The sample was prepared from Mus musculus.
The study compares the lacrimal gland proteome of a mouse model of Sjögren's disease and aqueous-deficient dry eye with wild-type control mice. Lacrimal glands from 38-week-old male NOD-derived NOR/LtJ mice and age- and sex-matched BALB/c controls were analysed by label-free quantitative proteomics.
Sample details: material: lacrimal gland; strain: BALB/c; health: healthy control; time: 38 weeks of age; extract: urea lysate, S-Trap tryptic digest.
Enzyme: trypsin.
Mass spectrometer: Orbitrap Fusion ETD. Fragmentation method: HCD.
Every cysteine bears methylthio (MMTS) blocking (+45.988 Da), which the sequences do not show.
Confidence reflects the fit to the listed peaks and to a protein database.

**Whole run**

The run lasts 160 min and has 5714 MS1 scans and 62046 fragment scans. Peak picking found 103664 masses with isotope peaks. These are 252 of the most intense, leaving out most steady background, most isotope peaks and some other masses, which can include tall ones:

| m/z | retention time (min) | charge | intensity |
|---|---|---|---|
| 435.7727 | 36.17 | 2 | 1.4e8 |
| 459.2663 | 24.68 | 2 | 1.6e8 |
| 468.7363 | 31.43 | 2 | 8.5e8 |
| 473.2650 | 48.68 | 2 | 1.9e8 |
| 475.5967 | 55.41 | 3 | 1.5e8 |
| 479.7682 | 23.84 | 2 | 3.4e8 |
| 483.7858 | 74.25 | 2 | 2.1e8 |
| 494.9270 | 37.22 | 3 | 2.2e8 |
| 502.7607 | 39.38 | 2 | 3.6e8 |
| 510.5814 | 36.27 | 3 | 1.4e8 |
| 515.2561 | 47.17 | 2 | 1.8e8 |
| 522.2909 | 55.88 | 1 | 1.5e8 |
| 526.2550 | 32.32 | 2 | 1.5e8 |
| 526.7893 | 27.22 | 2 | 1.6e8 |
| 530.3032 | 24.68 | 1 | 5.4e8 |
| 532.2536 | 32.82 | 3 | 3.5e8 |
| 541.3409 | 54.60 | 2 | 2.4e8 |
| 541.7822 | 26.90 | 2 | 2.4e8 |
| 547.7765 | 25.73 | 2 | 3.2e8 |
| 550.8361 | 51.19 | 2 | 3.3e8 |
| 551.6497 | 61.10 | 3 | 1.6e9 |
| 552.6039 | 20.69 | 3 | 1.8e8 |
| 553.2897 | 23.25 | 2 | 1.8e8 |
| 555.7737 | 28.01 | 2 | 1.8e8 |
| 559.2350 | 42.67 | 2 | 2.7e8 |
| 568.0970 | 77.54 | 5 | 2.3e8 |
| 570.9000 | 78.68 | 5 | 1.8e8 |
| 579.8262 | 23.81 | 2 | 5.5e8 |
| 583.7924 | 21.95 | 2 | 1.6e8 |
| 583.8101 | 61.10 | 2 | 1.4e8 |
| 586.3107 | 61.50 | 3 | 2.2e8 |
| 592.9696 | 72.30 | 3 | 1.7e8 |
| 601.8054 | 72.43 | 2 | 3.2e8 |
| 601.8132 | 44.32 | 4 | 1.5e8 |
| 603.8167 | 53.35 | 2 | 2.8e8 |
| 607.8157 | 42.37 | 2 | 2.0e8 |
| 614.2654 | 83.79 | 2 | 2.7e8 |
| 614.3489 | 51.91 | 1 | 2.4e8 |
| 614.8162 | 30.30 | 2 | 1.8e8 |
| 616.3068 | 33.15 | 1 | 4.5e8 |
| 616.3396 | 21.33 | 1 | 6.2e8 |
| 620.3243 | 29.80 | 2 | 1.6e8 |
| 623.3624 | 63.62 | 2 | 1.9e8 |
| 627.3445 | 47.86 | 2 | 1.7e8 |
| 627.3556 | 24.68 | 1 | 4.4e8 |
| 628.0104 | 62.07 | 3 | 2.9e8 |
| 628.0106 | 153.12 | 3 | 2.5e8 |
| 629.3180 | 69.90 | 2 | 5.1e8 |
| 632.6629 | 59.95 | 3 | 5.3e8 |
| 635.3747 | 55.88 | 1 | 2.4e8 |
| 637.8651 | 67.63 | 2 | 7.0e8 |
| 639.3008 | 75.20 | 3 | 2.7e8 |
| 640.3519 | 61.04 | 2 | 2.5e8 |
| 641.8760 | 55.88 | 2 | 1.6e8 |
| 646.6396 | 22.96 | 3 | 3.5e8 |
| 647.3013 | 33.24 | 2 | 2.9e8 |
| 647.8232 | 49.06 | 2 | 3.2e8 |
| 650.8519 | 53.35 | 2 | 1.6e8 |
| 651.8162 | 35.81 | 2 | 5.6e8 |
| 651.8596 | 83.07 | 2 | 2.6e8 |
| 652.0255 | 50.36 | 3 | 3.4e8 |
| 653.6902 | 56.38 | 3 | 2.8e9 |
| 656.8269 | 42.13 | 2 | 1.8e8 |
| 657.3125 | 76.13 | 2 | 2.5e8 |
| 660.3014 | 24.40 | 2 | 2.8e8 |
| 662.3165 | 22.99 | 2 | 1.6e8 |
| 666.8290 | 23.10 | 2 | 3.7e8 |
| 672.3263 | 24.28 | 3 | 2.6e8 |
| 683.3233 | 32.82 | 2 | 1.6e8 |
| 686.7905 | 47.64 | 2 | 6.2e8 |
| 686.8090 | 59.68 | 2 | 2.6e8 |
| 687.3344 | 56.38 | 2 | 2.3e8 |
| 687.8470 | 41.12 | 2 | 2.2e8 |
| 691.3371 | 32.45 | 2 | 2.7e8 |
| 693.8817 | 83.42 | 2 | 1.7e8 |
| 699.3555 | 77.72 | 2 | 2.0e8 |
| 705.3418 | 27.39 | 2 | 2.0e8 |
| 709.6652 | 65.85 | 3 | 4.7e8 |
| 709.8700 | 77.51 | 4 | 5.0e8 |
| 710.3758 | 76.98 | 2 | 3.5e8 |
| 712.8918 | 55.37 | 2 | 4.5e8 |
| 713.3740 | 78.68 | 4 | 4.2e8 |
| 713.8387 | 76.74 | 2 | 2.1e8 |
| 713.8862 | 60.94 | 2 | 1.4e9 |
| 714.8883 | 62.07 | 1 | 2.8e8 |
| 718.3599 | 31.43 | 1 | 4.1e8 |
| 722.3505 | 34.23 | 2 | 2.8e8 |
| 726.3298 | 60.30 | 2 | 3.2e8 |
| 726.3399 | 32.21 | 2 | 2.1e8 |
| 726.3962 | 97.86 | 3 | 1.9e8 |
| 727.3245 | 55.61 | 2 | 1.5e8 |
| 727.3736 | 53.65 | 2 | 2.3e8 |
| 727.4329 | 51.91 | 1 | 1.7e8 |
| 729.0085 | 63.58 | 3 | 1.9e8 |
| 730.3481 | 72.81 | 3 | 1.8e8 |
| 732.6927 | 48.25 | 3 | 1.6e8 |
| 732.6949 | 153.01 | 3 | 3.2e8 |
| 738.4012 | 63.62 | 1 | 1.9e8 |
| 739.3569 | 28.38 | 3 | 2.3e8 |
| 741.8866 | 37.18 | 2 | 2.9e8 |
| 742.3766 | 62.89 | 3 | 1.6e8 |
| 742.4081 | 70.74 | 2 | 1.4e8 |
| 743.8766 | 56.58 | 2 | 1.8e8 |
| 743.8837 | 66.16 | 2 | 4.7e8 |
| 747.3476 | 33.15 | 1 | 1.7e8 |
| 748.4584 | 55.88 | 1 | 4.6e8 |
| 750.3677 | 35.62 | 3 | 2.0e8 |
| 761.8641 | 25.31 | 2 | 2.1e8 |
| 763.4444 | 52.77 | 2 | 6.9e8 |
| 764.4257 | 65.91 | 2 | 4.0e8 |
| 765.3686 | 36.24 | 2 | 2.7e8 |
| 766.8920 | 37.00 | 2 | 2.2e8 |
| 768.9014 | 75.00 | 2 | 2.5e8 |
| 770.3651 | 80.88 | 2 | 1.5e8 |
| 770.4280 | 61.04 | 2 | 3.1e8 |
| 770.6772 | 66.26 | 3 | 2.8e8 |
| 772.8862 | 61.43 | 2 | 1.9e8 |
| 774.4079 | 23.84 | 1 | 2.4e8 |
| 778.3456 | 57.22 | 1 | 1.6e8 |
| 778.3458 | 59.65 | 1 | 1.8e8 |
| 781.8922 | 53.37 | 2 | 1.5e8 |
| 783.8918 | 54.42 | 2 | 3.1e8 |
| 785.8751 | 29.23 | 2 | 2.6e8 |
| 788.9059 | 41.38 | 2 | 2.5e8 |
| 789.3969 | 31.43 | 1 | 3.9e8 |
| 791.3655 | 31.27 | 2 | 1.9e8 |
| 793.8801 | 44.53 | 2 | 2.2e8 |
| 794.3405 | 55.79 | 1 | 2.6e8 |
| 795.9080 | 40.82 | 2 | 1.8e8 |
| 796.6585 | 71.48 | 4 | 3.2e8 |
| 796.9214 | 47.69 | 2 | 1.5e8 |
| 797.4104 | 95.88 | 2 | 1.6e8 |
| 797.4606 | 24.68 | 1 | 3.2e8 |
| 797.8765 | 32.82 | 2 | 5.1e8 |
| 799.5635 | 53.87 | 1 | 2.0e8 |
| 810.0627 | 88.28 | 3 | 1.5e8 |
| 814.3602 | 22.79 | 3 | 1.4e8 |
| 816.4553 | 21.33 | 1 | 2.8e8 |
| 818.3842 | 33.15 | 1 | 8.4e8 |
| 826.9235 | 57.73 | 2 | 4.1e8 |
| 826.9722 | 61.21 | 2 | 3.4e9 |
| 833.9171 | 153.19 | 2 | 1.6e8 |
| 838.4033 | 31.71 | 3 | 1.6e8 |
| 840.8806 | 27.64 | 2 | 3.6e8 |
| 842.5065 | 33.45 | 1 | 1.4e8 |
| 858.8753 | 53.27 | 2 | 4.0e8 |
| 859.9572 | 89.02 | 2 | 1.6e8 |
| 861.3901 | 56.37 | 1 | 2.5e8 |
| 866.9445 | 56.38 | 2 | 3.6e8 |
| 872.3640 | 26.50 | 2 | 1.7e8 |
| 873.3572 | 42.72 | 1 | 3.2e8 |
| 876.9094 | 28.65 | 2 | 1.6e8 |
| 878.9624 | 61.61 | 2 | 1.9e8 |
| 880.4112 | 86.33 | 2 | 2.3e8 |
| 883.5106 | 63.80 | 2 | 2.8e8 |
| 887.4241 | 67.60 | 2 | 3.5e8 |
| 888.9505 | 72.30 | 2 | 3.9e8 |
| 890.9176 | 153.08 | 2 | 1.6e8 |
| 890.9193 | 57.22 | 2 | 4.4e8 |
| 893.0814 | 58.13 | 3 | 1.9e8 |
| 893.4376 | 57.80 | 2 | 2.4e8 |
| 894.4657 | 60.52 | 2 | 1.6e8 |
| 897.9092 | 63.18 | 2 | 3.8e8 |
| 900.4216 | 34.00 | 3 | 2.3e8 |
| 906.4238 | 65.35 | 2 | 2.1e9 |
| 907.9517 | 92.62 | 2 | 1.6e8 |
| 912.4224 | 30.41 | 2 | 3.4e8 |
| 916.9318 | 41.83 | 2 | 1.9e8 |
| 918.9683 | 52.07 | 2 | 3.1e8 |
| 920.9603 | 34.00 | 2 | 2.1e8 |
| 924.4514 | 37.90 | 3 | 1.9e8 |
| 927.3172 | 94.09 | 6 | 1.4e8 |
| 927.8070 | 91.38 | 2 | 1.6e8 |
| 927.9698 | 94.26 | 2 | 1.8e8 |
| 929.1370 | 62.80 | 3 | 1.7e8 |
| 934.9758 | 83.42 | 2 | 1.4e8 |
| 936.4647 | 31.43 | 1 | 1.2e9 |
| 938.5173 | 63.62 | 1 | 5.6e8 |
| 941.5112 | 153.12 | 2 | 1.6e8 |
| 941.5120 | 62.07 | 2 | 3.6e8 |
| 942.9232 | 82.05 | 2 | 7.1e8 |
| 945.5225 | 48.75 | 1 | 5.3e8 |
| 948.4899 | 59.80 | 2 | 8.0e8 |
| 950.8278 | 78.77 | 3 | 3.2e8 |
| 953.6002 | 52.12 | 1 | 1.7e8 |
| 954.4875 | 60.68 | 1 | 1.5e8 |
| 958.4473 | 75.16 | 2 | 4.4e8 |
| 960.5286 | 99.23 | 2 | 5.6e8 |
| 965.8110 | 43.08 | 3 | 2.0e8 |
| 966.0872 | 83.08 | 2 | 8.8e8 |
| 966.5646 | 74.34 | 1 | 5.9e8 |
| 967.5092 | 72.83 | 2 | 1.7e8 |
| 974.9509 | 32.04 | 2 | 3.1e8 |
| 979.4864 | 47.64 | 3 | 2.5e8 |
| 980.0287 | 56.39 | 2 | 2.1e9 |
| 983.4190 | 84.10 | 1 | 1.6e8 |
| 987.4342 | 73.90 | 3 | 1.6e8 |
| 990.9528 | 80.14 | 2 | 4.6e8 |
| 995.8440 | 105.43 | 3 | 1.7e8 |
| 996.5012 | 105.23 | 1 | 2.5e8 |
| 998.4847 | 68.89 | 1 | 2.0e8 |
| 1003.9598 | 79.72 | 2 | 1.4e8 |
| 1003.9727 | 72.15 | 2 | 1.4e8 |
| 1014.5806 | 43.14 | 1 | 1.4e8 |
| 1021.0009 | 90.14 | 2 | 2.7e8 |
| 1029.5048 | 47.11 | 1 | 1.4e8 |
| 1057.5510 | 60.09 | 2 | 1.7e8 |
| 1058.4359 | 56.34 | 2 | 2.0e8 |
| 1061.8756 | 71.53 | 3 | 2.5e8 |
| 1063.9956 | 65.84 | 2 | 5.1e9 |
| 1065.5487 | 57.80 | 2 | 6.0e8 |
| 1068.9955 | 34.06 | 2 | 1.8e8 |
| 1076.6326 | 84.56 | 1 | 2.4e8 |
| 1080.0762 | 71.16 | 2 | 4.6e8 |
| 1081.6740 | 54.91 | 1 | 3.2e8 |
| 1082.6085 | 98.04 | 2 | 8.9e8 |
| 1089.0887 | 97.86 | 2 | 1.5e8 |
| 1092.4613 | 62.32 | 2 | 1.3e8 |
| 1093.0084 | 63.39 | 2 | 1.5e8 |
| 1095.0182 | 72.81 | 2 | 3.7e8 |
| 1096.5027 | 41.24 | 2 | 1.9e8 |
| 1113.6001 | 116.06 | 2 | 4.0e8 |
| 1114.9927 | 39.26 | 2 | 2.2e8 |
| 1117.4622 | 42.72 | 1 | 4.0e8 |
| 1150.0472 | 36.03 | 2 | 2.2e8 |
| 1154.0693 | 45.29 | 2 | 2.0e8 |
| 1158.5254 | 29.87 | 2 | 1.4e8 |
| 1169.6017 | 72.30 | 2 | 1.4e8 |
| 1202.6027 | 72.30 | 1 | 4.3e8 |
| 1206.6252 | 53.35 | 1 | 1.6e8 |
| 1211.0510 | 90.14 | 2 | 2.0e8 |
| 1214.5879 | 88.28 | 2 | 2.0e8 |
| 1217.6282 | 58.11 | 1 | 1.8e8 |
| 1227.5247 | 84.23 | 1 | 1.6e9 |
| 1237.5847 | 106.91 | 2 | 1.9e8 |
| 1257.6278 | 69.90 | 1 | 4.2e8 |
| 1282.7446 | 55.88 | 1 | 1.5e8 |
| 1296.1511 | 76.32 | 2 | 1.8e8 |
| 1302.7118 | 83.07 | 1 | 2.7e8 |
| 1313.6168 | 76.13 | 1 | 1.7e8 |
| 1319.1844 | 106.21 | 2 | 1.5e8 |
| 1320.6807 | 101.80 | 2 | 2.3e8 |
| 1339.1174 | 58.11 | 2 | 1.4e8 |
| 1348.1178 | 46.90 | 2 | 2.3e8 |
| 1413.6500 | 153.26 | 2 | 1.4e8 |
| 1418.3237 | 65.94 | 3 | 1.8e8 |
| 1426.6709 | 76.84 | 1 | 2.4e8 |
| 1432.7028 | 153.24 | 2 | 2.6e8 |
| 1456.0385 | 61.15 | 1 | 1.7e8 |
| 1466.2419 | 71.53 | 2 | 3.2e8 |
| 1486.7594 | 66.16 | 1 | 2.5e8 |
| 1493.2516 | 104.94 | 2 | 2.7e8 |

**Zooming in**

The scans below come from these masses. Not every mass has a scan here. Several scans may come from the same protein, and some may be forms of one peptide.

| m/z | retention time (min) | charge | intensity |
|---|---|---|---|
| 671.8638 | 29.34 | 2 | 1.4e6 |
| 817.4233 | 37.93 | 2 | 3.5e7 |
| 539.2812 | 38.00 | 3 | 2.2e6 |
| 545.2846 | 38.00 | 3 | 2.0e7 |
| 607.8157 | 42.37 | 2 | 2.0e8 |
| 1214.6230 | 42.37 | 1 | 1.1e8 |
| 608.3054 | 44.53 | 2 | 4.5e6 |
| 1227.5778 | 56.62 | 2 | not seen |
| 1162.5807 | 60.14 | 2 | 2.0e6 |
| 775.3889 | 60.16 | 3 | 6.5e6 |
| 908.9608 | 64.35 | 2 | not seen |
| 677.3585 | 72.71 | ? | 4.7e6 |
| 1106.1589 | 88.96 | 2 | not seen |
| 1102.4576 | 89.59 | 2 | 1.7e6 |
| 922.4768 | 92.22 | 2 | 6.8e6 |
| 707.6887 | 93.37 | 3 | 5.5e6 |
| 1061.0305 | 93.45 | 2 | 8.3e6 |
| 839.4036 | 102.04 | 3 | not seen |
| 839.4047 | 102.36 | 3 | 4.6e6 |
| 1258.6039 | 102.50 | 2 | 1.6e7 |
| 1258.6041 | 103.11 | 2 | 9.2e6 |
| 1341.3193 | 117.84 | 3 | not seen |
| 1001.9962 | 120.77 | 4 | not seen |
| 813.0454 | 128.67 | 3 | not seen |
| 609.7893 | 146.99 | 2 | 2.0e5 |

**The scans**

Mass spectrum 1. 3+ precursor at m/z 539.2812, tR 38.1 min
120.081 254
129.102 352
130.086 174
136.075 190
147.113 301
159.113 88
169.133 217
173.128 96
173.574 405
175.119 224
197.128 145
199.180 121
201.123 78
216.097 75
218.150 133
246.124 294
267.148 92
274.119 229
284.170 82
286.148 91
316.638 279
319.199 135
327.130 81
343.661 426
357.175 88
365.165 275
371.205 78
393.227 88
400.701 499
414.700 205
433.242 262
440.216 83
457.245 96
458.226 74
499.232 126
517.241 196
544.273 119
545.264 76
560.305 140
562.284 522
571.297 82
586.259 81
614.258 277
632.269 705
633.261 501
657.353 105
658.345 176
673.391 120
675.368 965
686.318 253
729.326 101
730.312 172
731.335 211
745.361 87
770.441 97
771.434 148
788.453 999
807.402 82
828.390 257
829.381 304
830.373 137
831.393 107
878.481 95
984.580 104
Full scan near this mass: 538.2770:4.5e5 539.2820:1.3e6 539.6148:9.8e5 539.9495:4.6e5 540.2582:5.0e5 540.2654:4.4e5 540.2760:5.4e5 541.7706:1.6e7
Top candidate: QYKD(-h2o)DPVILENTAK (prob. 0.75) or QYKDD(-h2o)PVILENTAK (prob. 0.10)
Source protein: ABPA20 (Scgb1b20, E9PWZ2)
Identified fragments, taking the likeliest candidate:
147.113: y(1) +K
218.150: y(2) +A
319.199: y(3) +T
433.242: y(4) +N
562.284: y(5) +E
675.368: y(6) +L
788.453: y(7) +I
984.580: y(9) +PV
517.241: b(4)
632.269: b(5) +D
316.638: b(5)++
729.326: b(6) +P
365.165: b(6)++
828.390: b(7) +V
414.700: b(7)++
129.102: y(1)-H2O
130.086: y(1)-NH3
201.123: y(2)-NH3
544.273: y(5)-H2O
657.353: y(6)-H2O
658.345: y(6)-NH3
770.441: y(7)-H2O
274.119: b(2)-H2O
499.232: b(4)-H2O
614.258: b(5)-H2O
169.133: int. PV-CO
197.128: int. PV
216.097: int. NT
357.175: int. LEN
458.226: int. LENT
136.075: Y immonium

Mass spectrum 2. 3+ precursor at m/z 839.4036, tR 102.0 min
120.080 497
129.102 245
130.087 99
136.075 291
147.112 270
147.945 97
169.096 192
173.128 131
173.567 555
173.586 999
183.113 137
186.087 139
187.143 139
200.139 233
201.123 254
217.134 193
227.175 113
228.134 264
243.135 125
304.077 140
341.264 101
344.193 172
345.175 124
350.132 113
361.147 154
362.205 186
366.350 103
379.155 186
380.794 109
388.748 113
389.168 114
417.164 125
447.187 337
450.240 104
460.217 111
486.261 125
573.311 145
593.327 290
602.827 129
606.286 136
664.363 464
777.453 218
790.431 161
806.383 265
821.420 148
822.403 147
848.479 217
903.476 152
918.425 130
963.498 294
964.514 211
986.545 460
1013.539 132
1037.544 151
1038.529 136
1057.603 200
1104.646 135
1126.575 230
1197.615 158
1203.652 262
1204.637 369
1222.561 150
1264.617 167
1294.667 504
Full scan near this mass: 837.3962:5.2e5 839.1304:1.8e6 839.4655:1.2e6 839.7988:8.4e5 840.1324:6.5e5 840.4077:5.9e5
Top candidate: GQGVYLGMPGCLPAYDALAGEFIK (prob. 0.90)
Source protein: Endoplasmic reticulum resident protein 29 (Erp29, P57759)
Identified fragments:
147.112: y(1) +K
593.327: y(5)
664.363: y(6) +A
777.453: y(7) +L
848.479: y(8) +A
963.498: y(9) +D
1126.575: y(10) +Y
1197.615: y(11) +A
1294.667: y(12) +P
186.087: b(2) +GQ
806.383: b(8)
129.102: y(1)-H2O
130.087: y(1)-NH3
304.077: int. PGC
350.132: int. AYD
417.164: int. PGCL
447.187: int. PAYD
120.080: F immonium
136.075: Y immonium

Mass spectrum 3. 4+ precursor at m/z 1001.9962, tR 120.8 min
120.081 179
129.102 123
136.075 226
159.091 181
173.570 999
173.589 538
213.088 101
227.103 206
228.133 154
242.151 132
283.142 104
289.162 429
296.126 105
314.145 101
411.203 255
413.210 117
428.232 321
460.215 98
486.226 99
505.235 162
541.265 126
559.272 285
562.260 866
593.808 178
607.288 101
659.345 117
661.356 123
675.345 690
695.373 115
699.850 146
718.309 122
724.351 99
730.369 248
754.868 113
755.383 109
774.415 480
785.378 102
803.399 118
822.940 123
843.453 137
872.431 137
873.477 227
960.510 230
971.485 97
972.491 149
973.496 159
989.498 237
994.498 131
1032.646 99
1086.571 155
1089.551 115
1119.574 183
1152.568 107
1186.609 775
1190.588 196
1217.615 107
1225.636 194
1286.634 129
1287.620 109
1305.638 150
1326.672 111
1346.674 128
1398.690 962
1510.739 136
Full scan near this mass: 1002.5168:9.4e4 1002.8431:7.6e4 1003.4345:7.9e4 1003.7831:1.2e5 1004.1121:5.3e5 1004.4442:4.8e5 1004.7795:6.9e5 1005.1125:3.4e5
Top candidate: QLWMPFSVLDSLNLEEIYNSVQPDPESVVLGTDGGR (prob. 0.90)
Source protein: SEC23-interacting protein (Sec23ip, Q6NZC7)
Identified fragments:
289.162: y(3) +GGR
505.235: y(5) +TD
562.260: y(6) +G
675.345: y(7) +L
774.415: y(8) +V
873.477: y(9) +V
960.510: y(10) +S
1089.551: y(11) +E
1186.609: y(12) +P
593.808: y(12)++
1398.690: y(14) +PD
699.850: y(14)++
242.151: b(2) +QL
428.232: b(3) +W
559.272: b(4) +M
803.399: b(6) +PF
989.498: b(8) +SV
1217.615: b(10) +LD
754.868: y(15)-H2O++
411.203: b(3)-NH3
541.265: b(4)-H2O
785.378: b(6)-H2O
971.485: b(8)-H2O
1286.634: b(11)-H2O
1287.620: b(11)-NH3
213.088: int. PD
227.103: int. PE
228.133: int. LN
659.345: int. PFSVLD
120.081: F immonium
136.075: Y immonium
159.091: W immonium

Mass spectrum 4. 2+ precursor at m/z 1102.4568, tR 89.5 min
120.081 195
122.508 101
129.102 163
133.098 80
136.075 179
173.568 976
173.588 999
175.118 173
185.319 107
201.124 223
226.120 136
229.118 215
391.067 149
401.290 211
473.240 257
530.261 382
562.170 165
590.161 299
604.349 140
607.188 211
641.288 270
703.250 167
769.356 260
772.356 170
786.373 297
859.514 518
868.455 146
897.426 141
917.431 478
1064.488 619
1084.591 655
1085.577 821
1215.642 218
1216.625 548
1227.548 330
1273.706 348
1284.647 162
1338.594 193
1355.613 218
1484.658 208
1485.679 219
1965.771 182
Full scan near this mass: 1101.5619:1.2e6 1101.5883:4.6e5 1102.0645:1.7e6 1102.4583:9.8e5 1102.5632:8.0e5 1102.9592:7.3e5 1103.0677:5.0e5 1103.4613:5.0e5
Top candidate: IDCDNLEQYFMQQGGGPDK (prob. 0.99)
Source protein: ATP-dependent RNA helicase DDX1 (Ddx1, Q91VR5)
Identified fragments:
473.240: y(5)
530.261: y(6) +G
786.373: y(8) +QQ
917.431: y(9) +M
1064.488: y(10) +F
1227.548: y(11) +Y
1355.613: y(12) +Q
1484.658: y(13) +E
229.118: b(2) +ID
607.188: b(5) +CDN
129.102: y(1)-H2O
641.288: y(7)-NH3
769.356: y(8)-NH3
1338.594: y(12)-NH3
590.161: b(5)-NH3
703.250: b(6)-NH3
201.124: a(2)
120.081: F immonium
136.075: Y immonium

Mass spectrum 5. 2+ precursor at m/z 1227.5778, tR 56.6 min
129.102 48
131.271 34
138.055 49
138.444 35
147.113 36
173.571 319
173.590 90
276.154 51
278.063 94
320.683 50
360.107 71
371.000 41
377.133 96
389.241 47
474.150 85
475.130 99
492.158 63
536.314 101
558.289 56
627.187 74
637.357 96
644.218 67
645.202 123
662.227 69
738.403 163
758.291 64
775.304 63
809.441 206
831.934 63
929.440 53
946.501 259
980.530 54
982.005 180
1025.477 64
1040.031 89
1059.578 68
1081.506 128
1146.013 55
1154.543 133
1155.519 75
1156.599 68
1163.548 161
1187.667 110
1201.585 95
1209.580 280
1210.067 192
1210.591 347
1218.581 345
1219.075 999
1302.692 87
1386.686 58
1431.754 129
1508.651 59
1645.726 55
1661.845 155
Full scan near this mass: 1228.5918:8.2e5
Top candidate: QCVDSTLTEEDKIHATTFIEK (prob. 0.99)
Source protein: ABPA20 (Scgb1b20, E9PWZ2)
Identified fragments:
147.113: y(1) +K
276.154: y(2) +E
389.241: y(3) +I
536.314: y(4) +F
637.357: y(5) +T
738.403: y(6) +T
809.441: y(7) +A
946.501: y(8) +H
1059.578: y(9) +I
1187.667: y(10) +K
1302.692: y(11) +D
1431.754: y(12) +E
1661.845: y(14) +TE
982.005: y(17)++ +STL
1163.548: y(20)++ +CVD
278.063: b(2) +QC
377.133: b(3) +V
492.158: b(4) +D
1508.651: b(13)
1645.726: b(14) +H
1154.543: b(20)++
129.102: y(1)-H2O
360.107: b(3)-NH3
474.150: b(4)-H2O
475.130: b(4)-NH3
662.227: b(6)-H2O
775.304: b(7)-H2O
1081.506: b(19)-NH3++
1146.013: b(20)-NH3++
1218.581: prec-H2O++
1219.075: prec-NH3++

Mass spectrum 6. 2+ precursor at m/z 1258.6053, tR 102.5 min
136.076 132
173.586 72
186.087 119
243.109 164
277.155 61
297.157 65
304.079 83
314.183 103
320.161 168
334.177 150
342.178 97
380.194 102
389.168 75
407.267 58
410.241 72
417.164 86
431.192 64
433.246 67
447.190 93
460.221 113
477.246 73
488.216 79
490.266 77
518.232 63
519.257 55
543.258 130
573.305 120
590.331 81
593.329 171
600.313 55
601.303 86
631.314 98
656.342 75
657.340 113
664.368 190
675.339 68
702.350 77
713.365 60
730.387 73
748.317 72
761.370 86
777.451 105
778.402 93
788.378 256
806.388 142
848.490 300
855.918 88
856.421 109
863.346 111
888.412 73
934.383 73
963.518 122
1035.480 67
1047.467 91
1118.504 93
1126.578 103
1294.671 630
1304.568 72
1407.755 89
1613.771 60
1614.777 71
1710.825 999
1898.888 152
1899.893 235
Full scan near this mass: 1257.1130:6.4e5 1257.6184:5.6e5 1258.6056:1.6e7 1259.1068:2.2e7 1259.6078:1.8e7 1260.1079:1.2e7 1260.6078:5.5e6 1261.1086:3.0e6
The same neutral mass as scan 2, in a different charge state and at about the same time. Recurring here: that scan's b(8), y(5), y(6), y(7), y(8), y(9), y(10) and y(12).
Top candidate: GQGVYLGMPGCLPAYDALAGEFIK (prob. 0.99)
Source protein: Endoplasmic reticulum resident protein 29 (Erp29, P57759)
Identified fragments:
407.267: y(3) +FIK
593.329: y(5) +GE
664.368: y(6) +A
777.451: y(7) +L
848.490: y(8) +A
963.518: y(9) +D
1126.578: y(10) +Y
1294.671: y(12) +PA
1407.755: y(13) +L
1613.771: y(15) +GC
1710.825: y(16) +P
855.918: y(16)++
1898.888: y(18) +GM
186.087: b(2) +GQ
243.109: b(3) +G
342.178: b(4) +V
806.388: b(8)
488.216: b(5)-NH3
600.313: b(6)-H2O
601.303: b(6)-NH3
657.340: b(7)-H2O
788.378: b(8)-H2O
314.183: a(4)
277.155: int. YL
304.079: int. PGC
320.161: int. GVY
334.177: int. YLG
417.164: int. PGCL
433.246: int. GVYL
447.190: int. PAYD
631.314: int. PAYDAL
136.076: Y immonium
856.421: y(16)++ isotope
1614.777: y(15) isotope
1899.893: y(18) isotope

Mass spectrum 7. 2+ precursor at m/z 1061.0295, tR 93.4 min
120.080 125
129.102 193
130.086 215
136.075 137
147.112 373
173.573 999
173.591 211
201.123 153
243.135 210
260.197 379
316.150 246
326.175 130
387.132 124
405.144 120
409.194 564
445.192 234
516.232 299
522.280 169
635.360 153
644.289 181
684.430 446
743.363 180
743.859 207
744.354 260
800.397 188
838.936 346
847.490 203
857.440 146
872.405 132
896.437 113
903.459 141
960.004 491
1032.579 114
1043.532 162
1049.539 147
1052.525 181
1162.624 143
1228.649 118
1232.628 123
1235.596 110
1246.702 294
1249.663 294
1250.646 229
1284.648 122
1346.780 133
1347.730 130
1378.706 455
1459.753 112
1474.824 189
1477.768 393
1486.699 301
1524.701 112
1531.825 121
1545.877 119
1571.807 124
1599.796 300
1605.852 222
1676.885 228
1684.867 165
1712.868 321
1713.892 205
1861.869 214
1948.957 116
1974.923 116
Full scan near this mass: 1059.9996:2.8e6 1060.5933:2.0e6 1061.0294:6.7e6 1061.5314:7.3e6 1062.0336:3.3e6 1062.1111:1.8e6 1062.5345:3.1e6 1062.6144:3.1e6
Top candidate: SDLEAQVESLREELLCLK (prob. 0.99)
Source protein: Keratin, type I cuticular Ha4 (Krt34, Q9D646) (or a close relative), a common contaminant
Identified fragments:
147.112: y(1) +K
260.197: y(2) +L
409.194: y(3) +C
522.280: y(4) +L
635.360: y(5) +L
1049.539: y(8) +REE
1162.624: y(9) +L
1249.663: y(10) +S
1378.706: y(11) +E
1477.768: y(12) +V
1605.852: y(13) +Q
1676.885: y(14) +A
838.936: y(14)++
903.459: y(15)++ +E
960.004: y(16)++ +L
316.150: b(3) +SDL
445.192: b(4) +E
516.232: b(5) +A
644.289: b(6) +Q
743.363: b(7) +V
872.405: b(8) +E
1486.699: b(13)
743.859: b(13)++
1599.796: b(14) +L
800.397: b(14)++
1712.868: b(15) +L
1861.869: b(16) +C
1974.923: b(17) +L
129.102: y(1)-H2O
130.086: y(1)-NH3
1232.628: y(10)-NH3
1459.753: y(12)-H2O
1684.867: a(15)
1052.525: prec-NH3++
201.123: int. SL
243.135: int. LE

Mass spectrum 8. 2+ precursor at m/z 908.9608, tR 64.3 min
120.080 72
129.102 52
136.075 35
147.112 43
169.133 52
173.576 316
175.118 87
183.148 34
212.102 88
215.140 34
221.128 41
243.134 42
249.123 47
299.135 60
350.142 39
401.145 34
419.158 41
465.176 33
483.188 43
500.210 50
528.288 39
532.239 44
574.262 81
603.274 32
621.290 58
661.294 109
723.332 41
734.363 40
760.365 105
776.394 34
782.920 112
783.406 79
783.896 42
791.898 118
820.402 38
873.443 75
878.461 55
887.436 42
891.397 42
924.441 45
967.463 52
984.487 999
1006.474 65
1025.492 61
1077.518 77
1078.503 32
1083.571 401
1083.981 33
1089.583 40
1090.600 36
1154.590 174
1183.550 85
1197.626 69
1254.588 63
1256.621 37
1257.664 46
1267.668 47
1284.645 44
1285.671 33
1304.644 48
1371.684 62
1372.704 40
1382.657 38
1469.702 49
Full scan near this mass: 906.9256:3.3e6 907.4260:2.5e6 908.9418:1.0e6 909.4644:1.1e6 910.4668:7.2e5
Top candidate: IDFSSIAVPGTSNPQQR (prob. 0.90)
Source protein: Protein DDI1 homolog 2 (Ddi2, A2ADY9)
Identified fragments:
175.118: y(1) +R
528.288: y(4) +PQQ
887.436: y(8)
984.487: y(9) +P
1083.571: y(10) +V
1154.590: y(11) +A
1267.668: y(12) +I
734.363: b(7)
967.463: y(9)-NH3
532.239: b(5)-H2O
299.135: int. SNP
120.080: F immonium

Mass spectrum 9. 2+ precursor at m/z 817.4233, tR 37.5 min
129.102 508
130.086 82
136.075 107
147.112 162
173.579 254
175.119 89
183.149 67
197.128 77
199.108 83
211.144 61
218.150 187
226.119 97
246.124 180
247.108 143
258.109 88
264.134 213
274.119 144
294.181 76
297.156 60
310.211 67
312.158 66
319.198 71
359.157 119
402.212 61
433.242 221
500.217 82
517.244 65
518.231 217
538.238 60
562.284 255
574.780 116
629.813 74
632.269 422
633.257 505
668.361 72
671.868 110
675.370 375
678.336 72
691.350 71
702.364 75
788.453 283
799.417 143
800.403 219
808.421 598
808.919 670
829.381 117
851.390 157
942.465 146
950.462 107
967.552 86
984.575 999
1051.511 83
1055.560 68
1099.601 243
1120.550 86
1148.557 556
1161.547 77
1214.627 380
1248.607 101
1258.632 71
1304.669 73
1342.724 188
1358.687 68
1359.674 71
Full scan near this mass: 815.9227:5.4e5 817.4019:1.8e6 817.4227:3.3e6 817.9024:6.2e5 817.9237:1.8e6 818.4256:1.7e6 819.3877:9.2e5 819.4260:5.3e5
Top candidate: QYKDDPVILENTAK (prob. 0.99)
Source protein: ABPA20 (Scgb1b20, E9PWZ2)
Identified fragments:
147.112: y(1) +K
218.150: y(2) +A
319.198: y(3) +T
433.242: y(4) +N
562.284: y(5) +E
675.370: y(6) +L
788.453: y(7) +I
984.575: y(9) +PV
1099.601: y(10) +D
1214.627: y(11) +D
1342.724: y(12) +K
671.868: y(12)++
129.102: y(1)-H2O
130.086: y(1)-NH3
967.552: y(9)-NH3
274.119: b(2)-H2O
402.212: b(3)-H2O
517.244: b(4)-H2O
518.231: b(4)-NH3
632.269: b(5)-H2O
633.257: b(5)-NH3
829.381: b(7)-NH3
942.465: b(8)-NH3
264.134: a(2)
808.421: prec-H2O++
808.919: prec-NH3++
197.128: int. PV
310.211: int. PVI
312.158: int. DPV
359.157: int. KDD
136.075: Y immonium

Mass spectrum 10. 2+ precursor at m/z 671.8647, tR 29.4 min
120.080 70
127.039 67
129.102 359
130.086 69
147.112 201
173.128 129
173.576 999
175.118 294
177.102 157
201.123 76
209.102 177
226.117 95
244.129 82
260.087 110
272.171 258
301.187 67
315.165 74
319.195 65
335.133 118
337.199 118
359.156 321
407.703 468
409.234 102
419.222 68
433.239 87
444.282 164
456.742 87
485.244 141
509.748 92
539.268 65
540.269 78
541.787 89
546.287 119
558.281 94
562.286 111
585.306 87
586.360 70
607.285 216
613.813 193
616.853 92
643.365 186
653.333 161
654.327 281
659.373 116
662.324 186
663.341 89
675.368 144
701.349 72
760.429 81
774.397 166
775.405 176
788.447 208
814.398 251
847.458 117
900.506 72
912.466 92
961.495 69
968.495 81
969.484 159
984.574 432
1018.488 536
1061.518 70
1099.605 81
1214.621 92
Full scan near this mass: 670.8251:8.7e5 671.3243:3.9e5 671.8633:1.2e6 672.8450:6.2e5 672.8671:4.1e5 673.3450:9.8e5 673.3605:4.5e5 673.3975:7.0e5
Compared with scan 9, this peptide measures about 291.12 Da lighter. Recurring here: that scan's y(3), y(4), y(5), y(6), y(7), y(9), y(10) and y(11).
Top candidate: KDDPVILENTAK (prob. 0.99)
Source protein: ABPA20 (Scgb1b20, E9PWZ2)
Identified fragments:
147.112: y(1) +K
319.195: y(3) +TA
433.239: y(4) +N
562.286: y(5) +E
675.368: y(6) +L
788.447: y(7) +I
984.574: y(9) +PV
1099.605: y(10) +D
1214.621: y(11) +D
244.129: b(2) +KD
359.156: b(3) +D
129.102: y(1)-H2O
130.086: y(1)-NH3
201.123: y(2)-NH3
301.187: y(3)-H2O
541.787: y(10)-NH3++
226.117: b(2)-H2O
663.341: prec-NH3++

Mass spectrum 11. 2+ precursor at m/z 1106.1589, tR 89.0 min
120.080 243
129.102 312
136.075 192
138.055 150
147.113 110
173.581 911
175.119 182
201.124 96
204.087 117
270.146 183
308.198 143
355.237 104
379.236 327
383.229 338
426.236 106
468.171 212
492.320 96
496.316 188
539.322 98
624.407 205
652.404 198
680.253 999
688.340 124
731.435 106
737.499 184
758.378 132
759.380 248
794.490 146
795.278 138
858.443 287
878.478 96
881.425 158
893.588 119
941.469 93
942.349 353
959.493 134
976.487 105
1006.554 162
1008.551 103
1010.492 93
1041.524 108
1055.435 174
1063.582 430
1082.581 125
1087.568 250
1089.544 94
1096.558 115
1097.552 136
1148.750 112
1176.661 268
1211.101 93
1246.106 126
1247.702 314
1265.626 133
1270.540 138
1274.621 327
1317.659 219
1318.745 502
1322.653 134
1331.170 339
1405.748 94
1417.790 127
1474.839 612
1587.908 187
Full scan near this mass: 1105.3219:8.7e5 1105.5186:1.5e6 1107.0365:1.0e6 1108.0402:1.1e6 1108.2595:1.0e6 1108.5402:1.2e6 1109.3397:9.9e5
Top candidate: IKPTALIGVAAIGGAFTEQILK (prob. 0.90)
Source protein: NADP-dependent malic enzyme (Me1, P06801)
Identified fragments:
147.113: y(1) +K
731.435: y(6)
1006.554: y(9) +GAF
1063.582: y(10) +G
1176.661: y(11) +I
1247.702: y(12) +A
1318.745: y(13) +A
1417.790: y(14) +V
1474.839: y(15) +G
1587.908: y(16) +I
624.407: b(6)
737.499: b(7) +I
893.588: b(9) +GV
1148.750: b(12) +AAI
129.102: y(1)-H2O
270.146: int. PTA
355.237: int. QIL
383.229: int. PTAL
496.316: int. PTALI
120.080: F immonium

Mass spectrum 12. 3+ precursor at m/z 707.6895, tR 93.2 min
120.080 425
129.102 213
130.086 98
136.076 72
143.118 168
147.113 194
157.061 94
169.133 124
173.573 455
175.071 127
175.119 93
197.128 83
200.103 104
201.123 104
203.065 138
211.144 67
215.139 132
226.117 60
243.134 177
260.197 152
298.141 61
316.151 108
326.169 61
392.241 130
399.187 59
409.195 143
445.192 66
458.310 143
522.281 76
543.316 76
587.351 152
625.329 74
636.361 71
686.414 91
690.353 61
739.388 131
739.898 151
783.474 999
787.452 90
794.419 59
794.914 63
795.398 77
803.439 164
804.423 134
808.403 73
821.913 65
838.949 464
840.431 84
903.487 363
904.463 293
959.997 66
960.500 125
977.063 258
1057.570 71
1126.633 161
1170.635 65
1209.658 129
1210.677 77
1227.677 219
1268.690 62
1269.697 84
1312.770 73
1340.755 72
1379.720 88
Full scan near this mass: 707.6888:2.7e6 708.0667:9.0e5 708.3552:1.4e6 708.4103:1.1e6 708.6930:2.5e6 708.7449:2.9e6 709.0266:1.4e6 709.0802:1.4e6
Same neutral mass as scan 7, in a different charge state and at about the same time. Recurring here: that scan's b(3), b(4), y(1), y(2), y(3), y(4), y(14)++ and y(16)++.
Top candidate: SDLEAQVESLREELLCLK (prob. 0.99)
Source protein: Keratin, type I cuticular Ha4 (Krt34, Q9D646) (or a close relative), a common contaminant
Identified fragments:
147.113: y(1) +K
260.197: y(2) +L
409.195: y(3) +C
522.281: y(4) +L
625.329: y(10)++
739.388: y(12)++ +VE
838.949: y(14)++ +AQ
959.997: y(16)++ +LE
203.065: b(2) +SD
316.151: b(3) +L
445.192: b(4) +E
129.102: y(1)-H2O
130.086: y(1)-NH3
794.419: y(13)-H2O++
794.914: y(13)-NH3++
298.141: b(3)-H2O
175.071: a(2)
960.500: y(16)++ isotope
Further peaks fit a co-eluting peptide: GIFEALRPLETLPVEGLIR [z=3] - y(1) 175.119, y(4) 458.310, y(5) 587.351, y(6) 686.414, y(7) 783.474, b(11) 1227.677, b(12) 1340.755

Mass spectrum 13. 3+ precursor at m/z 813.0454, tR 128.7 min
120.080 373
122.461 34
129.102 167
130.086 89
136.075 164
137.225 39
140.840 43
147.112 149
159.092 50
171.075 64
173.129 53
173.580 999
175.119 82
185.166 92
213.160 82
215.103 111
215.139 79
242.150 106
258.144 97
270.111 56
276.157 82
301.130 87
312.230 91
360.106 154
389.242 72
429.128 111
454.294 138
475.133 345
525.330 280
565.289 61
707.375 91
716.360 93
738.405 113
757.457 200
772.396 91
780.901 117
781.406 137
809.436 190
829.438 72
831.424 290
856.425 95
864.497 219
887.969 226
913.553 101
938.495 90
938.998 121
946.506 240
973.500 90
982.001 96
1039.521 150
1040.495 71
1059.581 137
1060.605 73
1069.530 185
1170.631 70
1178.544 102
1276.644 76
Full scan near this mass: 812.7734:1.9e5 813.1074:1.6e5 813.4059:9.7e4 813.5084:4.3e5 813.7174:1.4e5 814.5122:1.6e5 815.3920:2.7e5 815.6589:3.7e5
Relative to scan 5, this peptide measures about 17.03 Da lighter. Recurring here: scan 5's y(1), y(2), y(3), y(6), y(7), y(8), y(9) and y(17)++. Shifted by that mass: that scan's b(3) to 360.106, b(4) to 475.133.
Top candidate: (pyro)-QCVDSTLTEEDKIHATTFIEK (prob. 0.99)
Source protein: ABPA20 (Scgb1b20, E9PWZ2)
Identified fragments:
147.112: y(1) +K
276.157: y(2) +E
389.242: y(3) +I
738.405: y(6) +TTF
809.436: y(7) +A
946.506: y(8) +H
1059.581: y(9) +I
780.901: y(13)++
831.424: y(14)++ +T
887.969: y(15)++ +L
938.495: y(16)++ +T
982.001: y(17)++ +S
1039.521: y(18)++ +D
360.106: b(3) +(pyro)-QCV
475.133: b(4) +D
129.102: y(1)-H2O
130.086: y(1)-NH3
258.144: y(2)-H2O
707.375: y(12)-H2O++
772.396: y(13)-NH3++
973.500: y(17)-NH3++
215.103: int. VD
215.139: int. TL
120.080: F immonium
781.406: y(13)++ isotope
938.998: y(16)++ isotope

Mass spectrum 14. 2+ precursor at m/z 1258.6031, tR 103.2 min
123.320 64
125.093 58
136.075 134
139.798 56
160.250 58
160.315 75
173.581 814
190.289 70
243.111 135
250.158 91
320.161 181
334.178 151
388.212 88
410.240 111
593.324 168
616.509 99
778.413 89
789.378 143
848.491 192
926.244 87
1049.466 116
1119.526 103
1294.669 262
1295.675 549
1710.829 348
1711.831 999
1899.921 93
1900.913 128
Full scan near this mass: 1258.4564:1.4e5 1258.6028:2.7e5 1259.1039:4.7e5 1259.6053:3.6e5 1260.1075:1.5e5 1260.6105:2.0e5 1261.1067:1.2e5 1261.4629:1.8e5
The same neutral mass as scan 2, at another charge. Recurring here: scan 2's y(5), y(8) and y(12).
Top candidate: GQGVYLGMPGCLPAYDALAGEFIK (prob. 0.60)
Source protein: Endoplasmic reticulum resident protein 29 (Erp29, P57759), if the peptide is right
Identified fragments:
593.324: y(5)
848.491: y(8) +ALA
1294.669: y(12)
1710.829: y(16)
243.111: b(3) +GQG
320.161: int. GVY
334.178: int. YLG
136.075: Y immonium

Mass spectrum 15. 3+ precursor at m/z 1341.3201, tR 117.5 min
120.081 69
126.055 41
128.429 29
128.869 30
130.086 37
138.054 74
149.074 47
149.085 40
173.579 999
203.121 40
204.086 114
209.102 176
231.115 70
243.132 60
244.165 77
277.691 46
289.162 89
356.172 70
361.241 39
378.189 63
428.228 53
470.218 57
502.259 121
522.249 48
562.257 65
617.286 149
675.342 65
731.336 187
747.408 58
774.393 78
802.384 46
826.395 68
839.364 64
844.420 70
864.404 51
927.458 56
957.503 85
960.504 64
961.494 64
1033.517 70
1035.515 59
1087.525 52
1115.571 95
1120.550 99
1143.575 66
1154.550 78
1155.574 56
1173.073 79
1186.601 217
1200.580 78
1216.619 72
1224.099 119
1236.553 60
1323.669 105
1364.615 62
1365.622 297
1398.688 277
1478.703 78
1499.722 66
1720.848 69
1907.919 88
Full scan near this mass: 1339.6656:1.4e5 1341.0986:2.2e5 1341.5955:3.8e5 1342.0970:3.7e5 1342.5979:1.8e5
Top candidate: QLWM(ox)PFSVLDSLNLEEIYNSVQPDPESVVLGTDGGR as its M+1 isotope (prob. 0.40) or QLWMP(ox)FSVLDSLNLEEIYNSVQPDPESVVLGTDGGR as its M+1 isotope (prob. 0.15) or AHFNLDESGVLSLDRVESVFETLVEDSPEEESTLTK (prob. 0.10)
Source protein: SEC23-interacting protein (Sec23ip, Q6NZC7), if the peptide is right
Identified fragments, taking the likeliest candidate:
289.162: y(3) +GGR
562.257: y(6) +GTD
675.342: y(7) +L
960.504: y(10) +SVV
1186.601: y(12) +PE
1398.688: y(14) +PD
428.228: b(3) +QLW
1499.722: y(28)-H2O++
120.081: F immonium

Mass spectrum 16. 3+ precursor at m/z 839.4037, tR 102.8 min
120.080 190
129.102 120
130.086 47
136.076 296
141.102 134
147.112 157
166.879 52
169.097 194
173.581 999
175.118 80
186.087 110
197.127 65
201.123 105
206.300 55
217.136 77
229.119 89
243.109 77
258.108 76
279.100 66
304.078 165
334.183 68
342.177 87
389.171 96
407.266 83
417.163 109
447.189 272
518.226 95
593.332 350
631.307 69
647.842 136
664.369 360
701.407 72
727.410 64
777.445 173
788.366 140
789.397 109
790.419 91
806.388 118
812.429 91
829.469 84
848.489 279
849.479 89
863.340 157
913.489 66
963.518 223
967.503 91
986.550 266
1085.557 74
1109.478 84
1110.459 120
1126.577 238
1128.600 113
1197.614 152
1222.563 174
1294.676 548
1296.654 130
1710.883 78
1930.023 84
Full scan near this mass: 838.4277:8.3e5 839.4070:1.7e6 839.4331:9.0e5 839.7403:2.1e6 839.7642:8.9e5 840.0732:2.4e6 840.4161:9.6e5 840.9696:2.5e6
The same precursor as scan 2. The peaks in common include that scan's y(5), y(6), y(7), y(8), y(9), y(10), y(11) and y(12).
Top candidate: GQGVYLGMPGCLPAYDALAGEFIK (prob. 0.99)
Source protein: Endoplasmic reticulum resident protein 29 (Erp29, P57759)
Identified fragments:
147.112: y(1) +K
407.266: y(3) +FI
593.332: y(5) +GE
664.369: y(6) +A
777.445: y(7) +L
848.489: y(8) +A
963.518: y(9) +D
1126.577: y(10) +Y
1197.614: y(11) +A
1294.676: y(12) +P
647.842: y(12)++
186.087: b(2) +GQ
243.109: b(3) +G
342.177: b(4) +V
806.388: b(8)
1222.563: b(12)
129.102: y(1)-H2O
130.086: y(1)-NH3
788.366: b(8)-H2O
141.102: int. PA-CO
169.097: int. PA
258.108: int. AGE
279.100: int. YD
304.078: int. PGC
417.163: int. PGCL
447.189: int. PAYD
518.226: int. PAYDA
631.307: int. PAYDAL
120.080: F immonium
136.076: Y immonium

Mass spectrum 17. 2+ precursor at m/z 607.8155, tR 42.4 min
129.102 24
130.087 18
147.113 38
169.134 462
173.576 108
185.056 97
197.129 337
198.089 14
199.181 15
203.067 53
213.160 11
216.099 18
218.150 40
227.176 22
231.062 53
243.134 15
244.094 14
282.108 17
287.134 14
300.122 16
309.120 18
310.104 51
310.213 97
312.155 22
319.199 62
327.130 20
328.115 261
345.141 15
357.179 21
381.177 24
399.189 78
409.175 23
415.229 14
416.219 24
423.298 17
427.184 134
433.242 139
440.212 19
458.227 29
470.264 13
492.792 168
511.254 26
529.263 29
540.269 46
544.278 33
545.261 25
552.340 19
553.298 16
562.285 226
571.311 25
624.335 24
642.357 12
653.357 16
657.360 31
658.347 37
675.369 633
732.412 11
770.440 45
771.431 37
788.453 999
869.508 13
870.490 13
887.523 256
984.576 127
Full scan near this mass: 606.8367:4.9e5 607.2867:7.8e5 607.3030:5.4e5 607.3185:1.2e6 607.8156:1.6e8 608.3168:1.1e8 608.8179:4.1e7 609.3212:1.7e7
Compared with scan 10, this peptide measures about 128.10 Da lighter. Shared peaks include that scan's y(1), y(3), y(4), y(5), y(6), y(7) and y(9). Moved by the same mass: scan 10's b(3) to 231.062 (b(2) here).
Top candidate: DDPVILENTAK (prob. 0.99)
Source protein: ABPA20 (Scgb1b20, E9PWZ2)
Identified fragments:
147.113: y(1) +K
218.150: y(2) +A
319.199: y(3) +T
433.242: y(4) +N
562.285: y(5) +E
675.369: y(6) +L
788.453: y(7) +I
887.523: y(8) +V
984.576: y(9) +P
492.792: y(9)++
231.062: b(2) +DD
328.115: b(3) +P
427.184: b(4) +V
540.269: b(5) +I
653.357: b(6) +L
129.102: y(1)-H2O
130.087: y(1)-NH3
415.229: y(4)-H2O
416.219: y(4)-NH3
544.278: y(5)-H2O
545.261: y(5)-NH3
657.360: y(6)-H2O
658.347: y(6)-NH3
770.440: y(7)-H2O
771.431: y(7)-NH3
869.508: y(8)-H2O
870.490: y(8)-NH3
310.104: b(3)-H2O
409.175: b(4)-H2O
203.067: a(2)
300.122: a(3)
399.189: a(4)
169.134: int. PV-CO
197.129: int. PV
198.089: int. NT-H2O
199.181: int. IL-CO
213.160: int. VI
216.099: int. NT
227.176: int. IL
243.134: int. LE
244.094: int. EN
287.134: int. NTA
310.213: int. PVI
312.155: int. DPV
327.130: int. ENT-H2O
345.141: int. ENT
357.179: int. LEN
423.298: int. PVIL
458.227: int. LENT
470.264: int. ILEN
552.340: int. PVILE

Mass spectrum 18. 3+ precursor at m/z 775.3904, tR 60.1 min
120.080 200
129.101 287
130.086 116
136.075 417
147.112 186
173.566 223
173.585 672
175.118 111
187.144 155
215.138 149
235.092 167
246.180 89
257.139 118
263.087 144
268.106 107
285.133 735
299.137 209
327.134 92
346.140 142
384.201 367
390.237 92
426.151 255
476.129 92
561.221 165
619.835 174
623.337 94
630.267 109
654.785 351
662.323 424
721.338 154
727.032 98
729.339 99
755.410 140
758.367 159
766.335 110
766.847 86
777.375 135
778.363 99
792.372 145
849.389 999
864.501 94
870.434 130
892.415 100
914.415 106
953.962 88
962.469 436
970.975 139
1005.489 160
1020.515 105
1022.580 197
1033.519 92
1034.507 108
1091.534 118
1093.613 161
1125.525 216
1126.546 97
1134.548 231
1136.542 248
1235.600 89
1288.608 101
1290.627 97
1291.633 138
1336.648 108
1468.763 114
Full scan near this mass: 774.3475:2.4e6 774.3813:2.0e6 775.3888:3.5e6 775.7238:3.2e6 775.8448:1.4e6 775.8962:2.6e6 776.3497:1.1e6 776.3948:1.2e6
Top candidate: FHVMDVQGSTEASAIKDYVVK (prob. 0.99)
Source protein: Protein disulfide-isomerase A4 (Pdia4, P08003)
Identified fragments:
147.112: y(1) +K
246.180: y(2) +V
623.337: y(5) +DYV
1022.580: y(9)
1093.613: y(10) +A
970.975: y(18)++
1020.515: y(19)++ +V
285.133: b(2) +FH
384.201: b(3) +V
630.267: b(5) +MD
729.339: b(6) +V
914.415: b(8) +QG
129.101: y(1)-H2O
130.086: y(1)-NH3
962.469: y(18)-NH3++
778.363: b(15)-H2O++
257.139: a(2)
346.140: int. VMD
120.080: F immonium
136.075: Y immonium

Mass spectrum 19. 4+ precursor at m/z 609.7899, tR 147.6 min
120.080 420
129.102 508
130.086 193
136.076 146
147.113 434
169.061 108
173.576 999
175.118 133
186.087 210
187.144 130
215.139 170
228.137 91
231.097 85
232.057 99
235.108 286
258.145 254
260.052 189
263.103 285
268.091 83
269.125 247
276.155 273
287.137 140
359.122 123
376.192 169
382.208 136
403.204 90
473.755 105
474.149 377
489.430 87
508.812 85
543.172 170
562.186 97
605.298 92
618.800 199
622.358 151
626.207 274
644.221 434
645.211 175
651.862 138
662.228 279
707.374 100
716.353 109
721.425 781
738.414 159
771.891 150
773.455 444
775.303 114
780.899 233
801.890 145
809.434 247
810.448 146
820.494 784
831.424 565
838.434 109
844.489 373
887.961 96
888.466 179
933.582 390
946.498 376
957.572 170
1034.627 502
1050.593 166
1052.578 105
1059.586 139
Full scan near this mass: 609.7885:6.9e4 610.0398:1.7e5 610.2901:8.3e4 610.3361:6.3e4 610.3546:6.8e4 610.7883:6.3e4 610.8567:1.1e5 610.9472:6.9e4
Top candidate: QCVDS(-h2o)TLTEEDKIHATTFIEK (prob. 0.35) or QCVD(-h2o)STLTEEDKIHATTFIEK (prob. 0.35) or QCVDST(-h2o)LTEEDKIHATTFIEK (prob. 0.20)
Source protein: ABPA20 (Scgb1b20, E9PWZ2)
Identified fragments, taking the likeliest candidate:
147.113: y(1) +K
276.155: y(2) +E
738.414: y(6)
809.434: y(7) +A
946.498: y(8) +H
473.755: y(8)++
1059.586: y(9) +I
651.862: y(11)++ +DK
780.899: y(13)++ +EE
831.424: y(14)++ +T
887.961: y(15)++ +L
662.228: b(6)
775.303: b(7) +L
129.102: y(1)-H2O
130.086: y(1)-NH3
258.145: y(2)-H2O
707.374: y(12)-H2O++
771.891: y(13)-H2O++
260.052: b(2)-H2O
359.122: b(3)-H2O
474.149: b(4)-H2O
543.172: b(5)-H2O
644.221: b(6)-H2O
120.080: F immonium
888.466: y(15)++ isotope

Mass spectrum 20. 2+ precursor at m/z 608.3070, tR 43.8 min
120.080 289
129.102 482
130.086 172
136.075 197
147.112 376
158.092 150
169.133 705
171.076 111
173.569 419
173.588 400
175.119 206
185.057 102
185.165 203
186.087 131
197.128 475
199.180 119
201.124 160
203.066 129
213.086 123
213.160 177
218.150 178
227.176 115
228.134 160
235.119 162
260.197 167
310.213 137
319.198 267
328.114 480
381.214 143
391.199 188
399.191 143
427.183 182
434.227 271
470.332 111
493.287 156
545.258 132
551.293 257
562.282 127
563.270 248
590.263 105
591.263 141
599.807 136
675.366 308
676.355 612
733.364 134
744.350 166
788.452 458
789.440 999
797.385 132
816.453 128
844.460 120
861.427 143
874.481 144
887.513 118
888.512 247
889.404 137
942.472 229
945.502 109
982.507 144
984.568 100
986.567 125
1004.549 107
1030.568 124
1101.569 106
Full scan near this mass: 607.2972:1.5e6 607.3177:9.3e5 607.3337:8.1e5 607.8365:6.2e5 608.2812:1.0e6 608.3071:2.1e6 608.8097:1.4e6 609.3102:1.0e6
Relative to scan 17, the neutral mass is about 0.98 Da heavier. The peaks in common include that scan's b(3), b(4), y(1), y(2) and y(3). Shifted by that mass: that scan's y(4) to 434.227, y(5) to 563.270, y(6) to 676.355, y(7) to 789.440, y(8) to 888.512.
Top candidate: DDPVILEN(deam)TAK (prob. 0.99)
Source protein: ABPA20 (Scgb1b20, E9PWZ2)
Identified fragments:
147.112: y(1) +K
218.150: y(2) +A
319.198: y(3) +T
434.227: y(4) +N(deam)
563.270: y(5) +E
676.355: y(6) +L
789.440: y(7) +I
888.512: y(8) +V
493.287: y(9)++ +P
328.114: b(3) +DDP
427.183: b(4) +V
129.102: y(1)-H2O
130.086: y(1)-NH3
201.124: y(2)-NH3
545.258: y(5)-H2O
203.066: a(2)
399.191: a(4)
599.807: prec-NH3++
310.213: int. PVI

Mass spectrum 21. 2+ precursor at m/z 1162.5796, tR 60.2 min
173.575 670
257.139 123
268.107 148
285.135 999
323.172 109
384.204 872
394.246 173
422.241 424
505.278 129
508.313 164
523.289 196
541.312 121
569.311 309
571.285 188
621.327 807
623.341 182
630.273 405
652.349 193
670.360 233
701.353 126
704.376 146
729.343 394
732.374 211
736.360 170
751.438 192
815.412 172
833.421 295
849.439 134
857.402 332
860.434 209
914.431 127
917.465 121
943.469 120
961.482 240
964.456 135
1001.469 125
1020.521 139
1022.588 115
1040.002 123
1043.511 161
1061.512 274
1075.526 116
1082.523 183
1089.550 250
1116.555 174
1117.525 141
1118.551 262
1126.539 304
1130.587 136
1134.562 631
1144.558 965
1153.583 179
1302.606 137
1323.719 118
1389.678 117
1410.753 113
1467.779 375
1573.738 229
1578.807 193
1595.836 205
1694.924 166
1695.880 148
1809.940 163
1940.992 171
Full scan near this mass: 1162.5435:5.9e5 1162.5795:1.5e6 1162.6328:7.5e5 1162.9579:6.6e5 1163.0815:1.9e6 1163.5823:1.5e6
Same neutral mass as scan 18, at another charge and at about the same time. Recurring here: scan 18's b(2), b(3), b(5), b(6), b(8), y(5), y(9) and y(19)++.
Top candidate: FHVMDVQGSTEASAIKDYVVK (prob. 0.99)
Source protein: Protein disulfide-isomerase A4 (Pdia4, P08003)
Identified fragments:
508.313: y(4)
623.341: y(5) +D
751.438: y(6) +K
1022.588: y(9) +SAI
1323.719: y(12) +TEA
1410.753: y(13) +S
1467.779: y(14) +G
1595.836: y(15) +Q
1694.924: y(16) +V
1809.940: y(17) +D
1940.992: y(18) +M
1020.521: y(19)++ +V
285.135: b(2) +FH
384.204: b(3) +V
630.273: b(5) +MD
729.343: b(6) +V
857.402: b(7) +Q
914.431: b(8) +G
1001.469: b(9) +S
1573.738: b(15)
1040.002: b(19)++
1089.550: b(20)++ +V
1578.807: y(15)-NH3
257.139: a(2)
1153.583: prec-H2O++

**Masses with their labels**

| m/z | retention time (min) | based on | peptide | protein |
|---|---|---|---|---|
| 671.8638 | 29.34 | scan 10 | KDDPVILENTAK | Scgb1b20 |
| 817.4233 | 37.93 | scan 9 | QYKDDPVILENTAK | Scgb1b20 |
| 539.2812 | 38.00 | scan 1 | QYKD(-h2o)DPVILENTAK (site uncertain) | Scgb1b20 |
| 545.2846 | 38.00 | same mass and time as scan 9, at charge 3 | QYKDDPVILENTAK | Scgb1b20 |
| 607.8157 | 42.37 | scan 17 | DDPVILENTAK | Scgb1b20 |
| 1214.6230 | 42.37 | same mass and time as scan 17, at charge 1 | DDPVILENTAK | Scgb1b20 |
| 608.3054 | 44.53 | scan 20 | DDPVILEN(deam)TAK | Scgb1b20 |
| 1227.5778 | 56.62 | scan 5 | QCVDSTLTEEDKIHATTFIEK | Scgb1b20 |
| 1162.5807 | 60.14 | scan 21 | FHVMDVQGSTEASAIKDYVVK | Pdia4 |
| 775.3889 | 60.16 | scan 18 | FHVMDVQGSTEASAIKDYVVK | Pdia4 |
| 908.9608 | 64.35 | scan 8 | IDFSSIAVPGTSNPQQR | Ddi2 |
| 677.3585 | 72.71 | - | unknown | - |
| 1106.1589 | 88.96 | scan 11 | IKPTALIGVAAIGGAFTEQILK | Me1 |
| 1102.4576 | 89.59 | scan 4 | IDCDNLEQYFMQQGGGPDK | Ddx1 |
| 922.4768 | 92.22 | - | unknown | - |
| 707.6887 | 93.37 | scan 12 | SDLEAQVESLREELLCLK | Krt34 (or a close relative), a contaminant |
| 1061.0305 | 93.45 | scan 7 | SDLEAQVESLREELLCLK | Krt34 (or a close relative), a contaminant |
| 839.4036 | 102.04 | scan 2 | GQGVYLGMPGCLPAYDALAGEFIK | Erp29 |
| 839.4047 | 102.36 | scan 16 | GQGVYLGMPGCLPAYDALAGEFIK | Erp29 |
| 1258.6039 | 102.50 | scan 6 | GQGVYLGMPGCLPAYDALAGEFIK | Erp29 |
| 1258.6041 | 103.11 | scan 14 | GQGVYLGMPGCLPAYDALAGEFIK (uncertain) | Erp29, if the peptide is right |
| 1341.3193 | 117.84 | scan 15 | QLWM(ox)PFSVLDSLNLEEIYNSVQPDPESVVLGTDGGR as its M+1 isotope (only a guess) | Sec23ip, if the peptide is right |
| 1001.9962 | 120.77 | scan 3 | QLWMPFSVLDSLNLEEIYNSVQPDPESVVLGTDGGR | Sec23ip |
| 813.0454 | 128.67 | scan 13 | (pyro)-QCVDSTLTEEDKIHATTFIEK | Scgb1b20 |
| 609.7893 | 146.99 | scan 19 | QCVDS(-h2o)TLTEEDKIHATTFIEK (site uncertain) | Scgb1b20 |

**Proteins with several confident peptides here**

- Scans 1, 5, 9, 10, 13, 17, 19 and 20: 4 peptides of ABPA20 (Scgb1b20, E9PWZ2). These scans cover residues 50-63 and 66-86 of its 93 residues.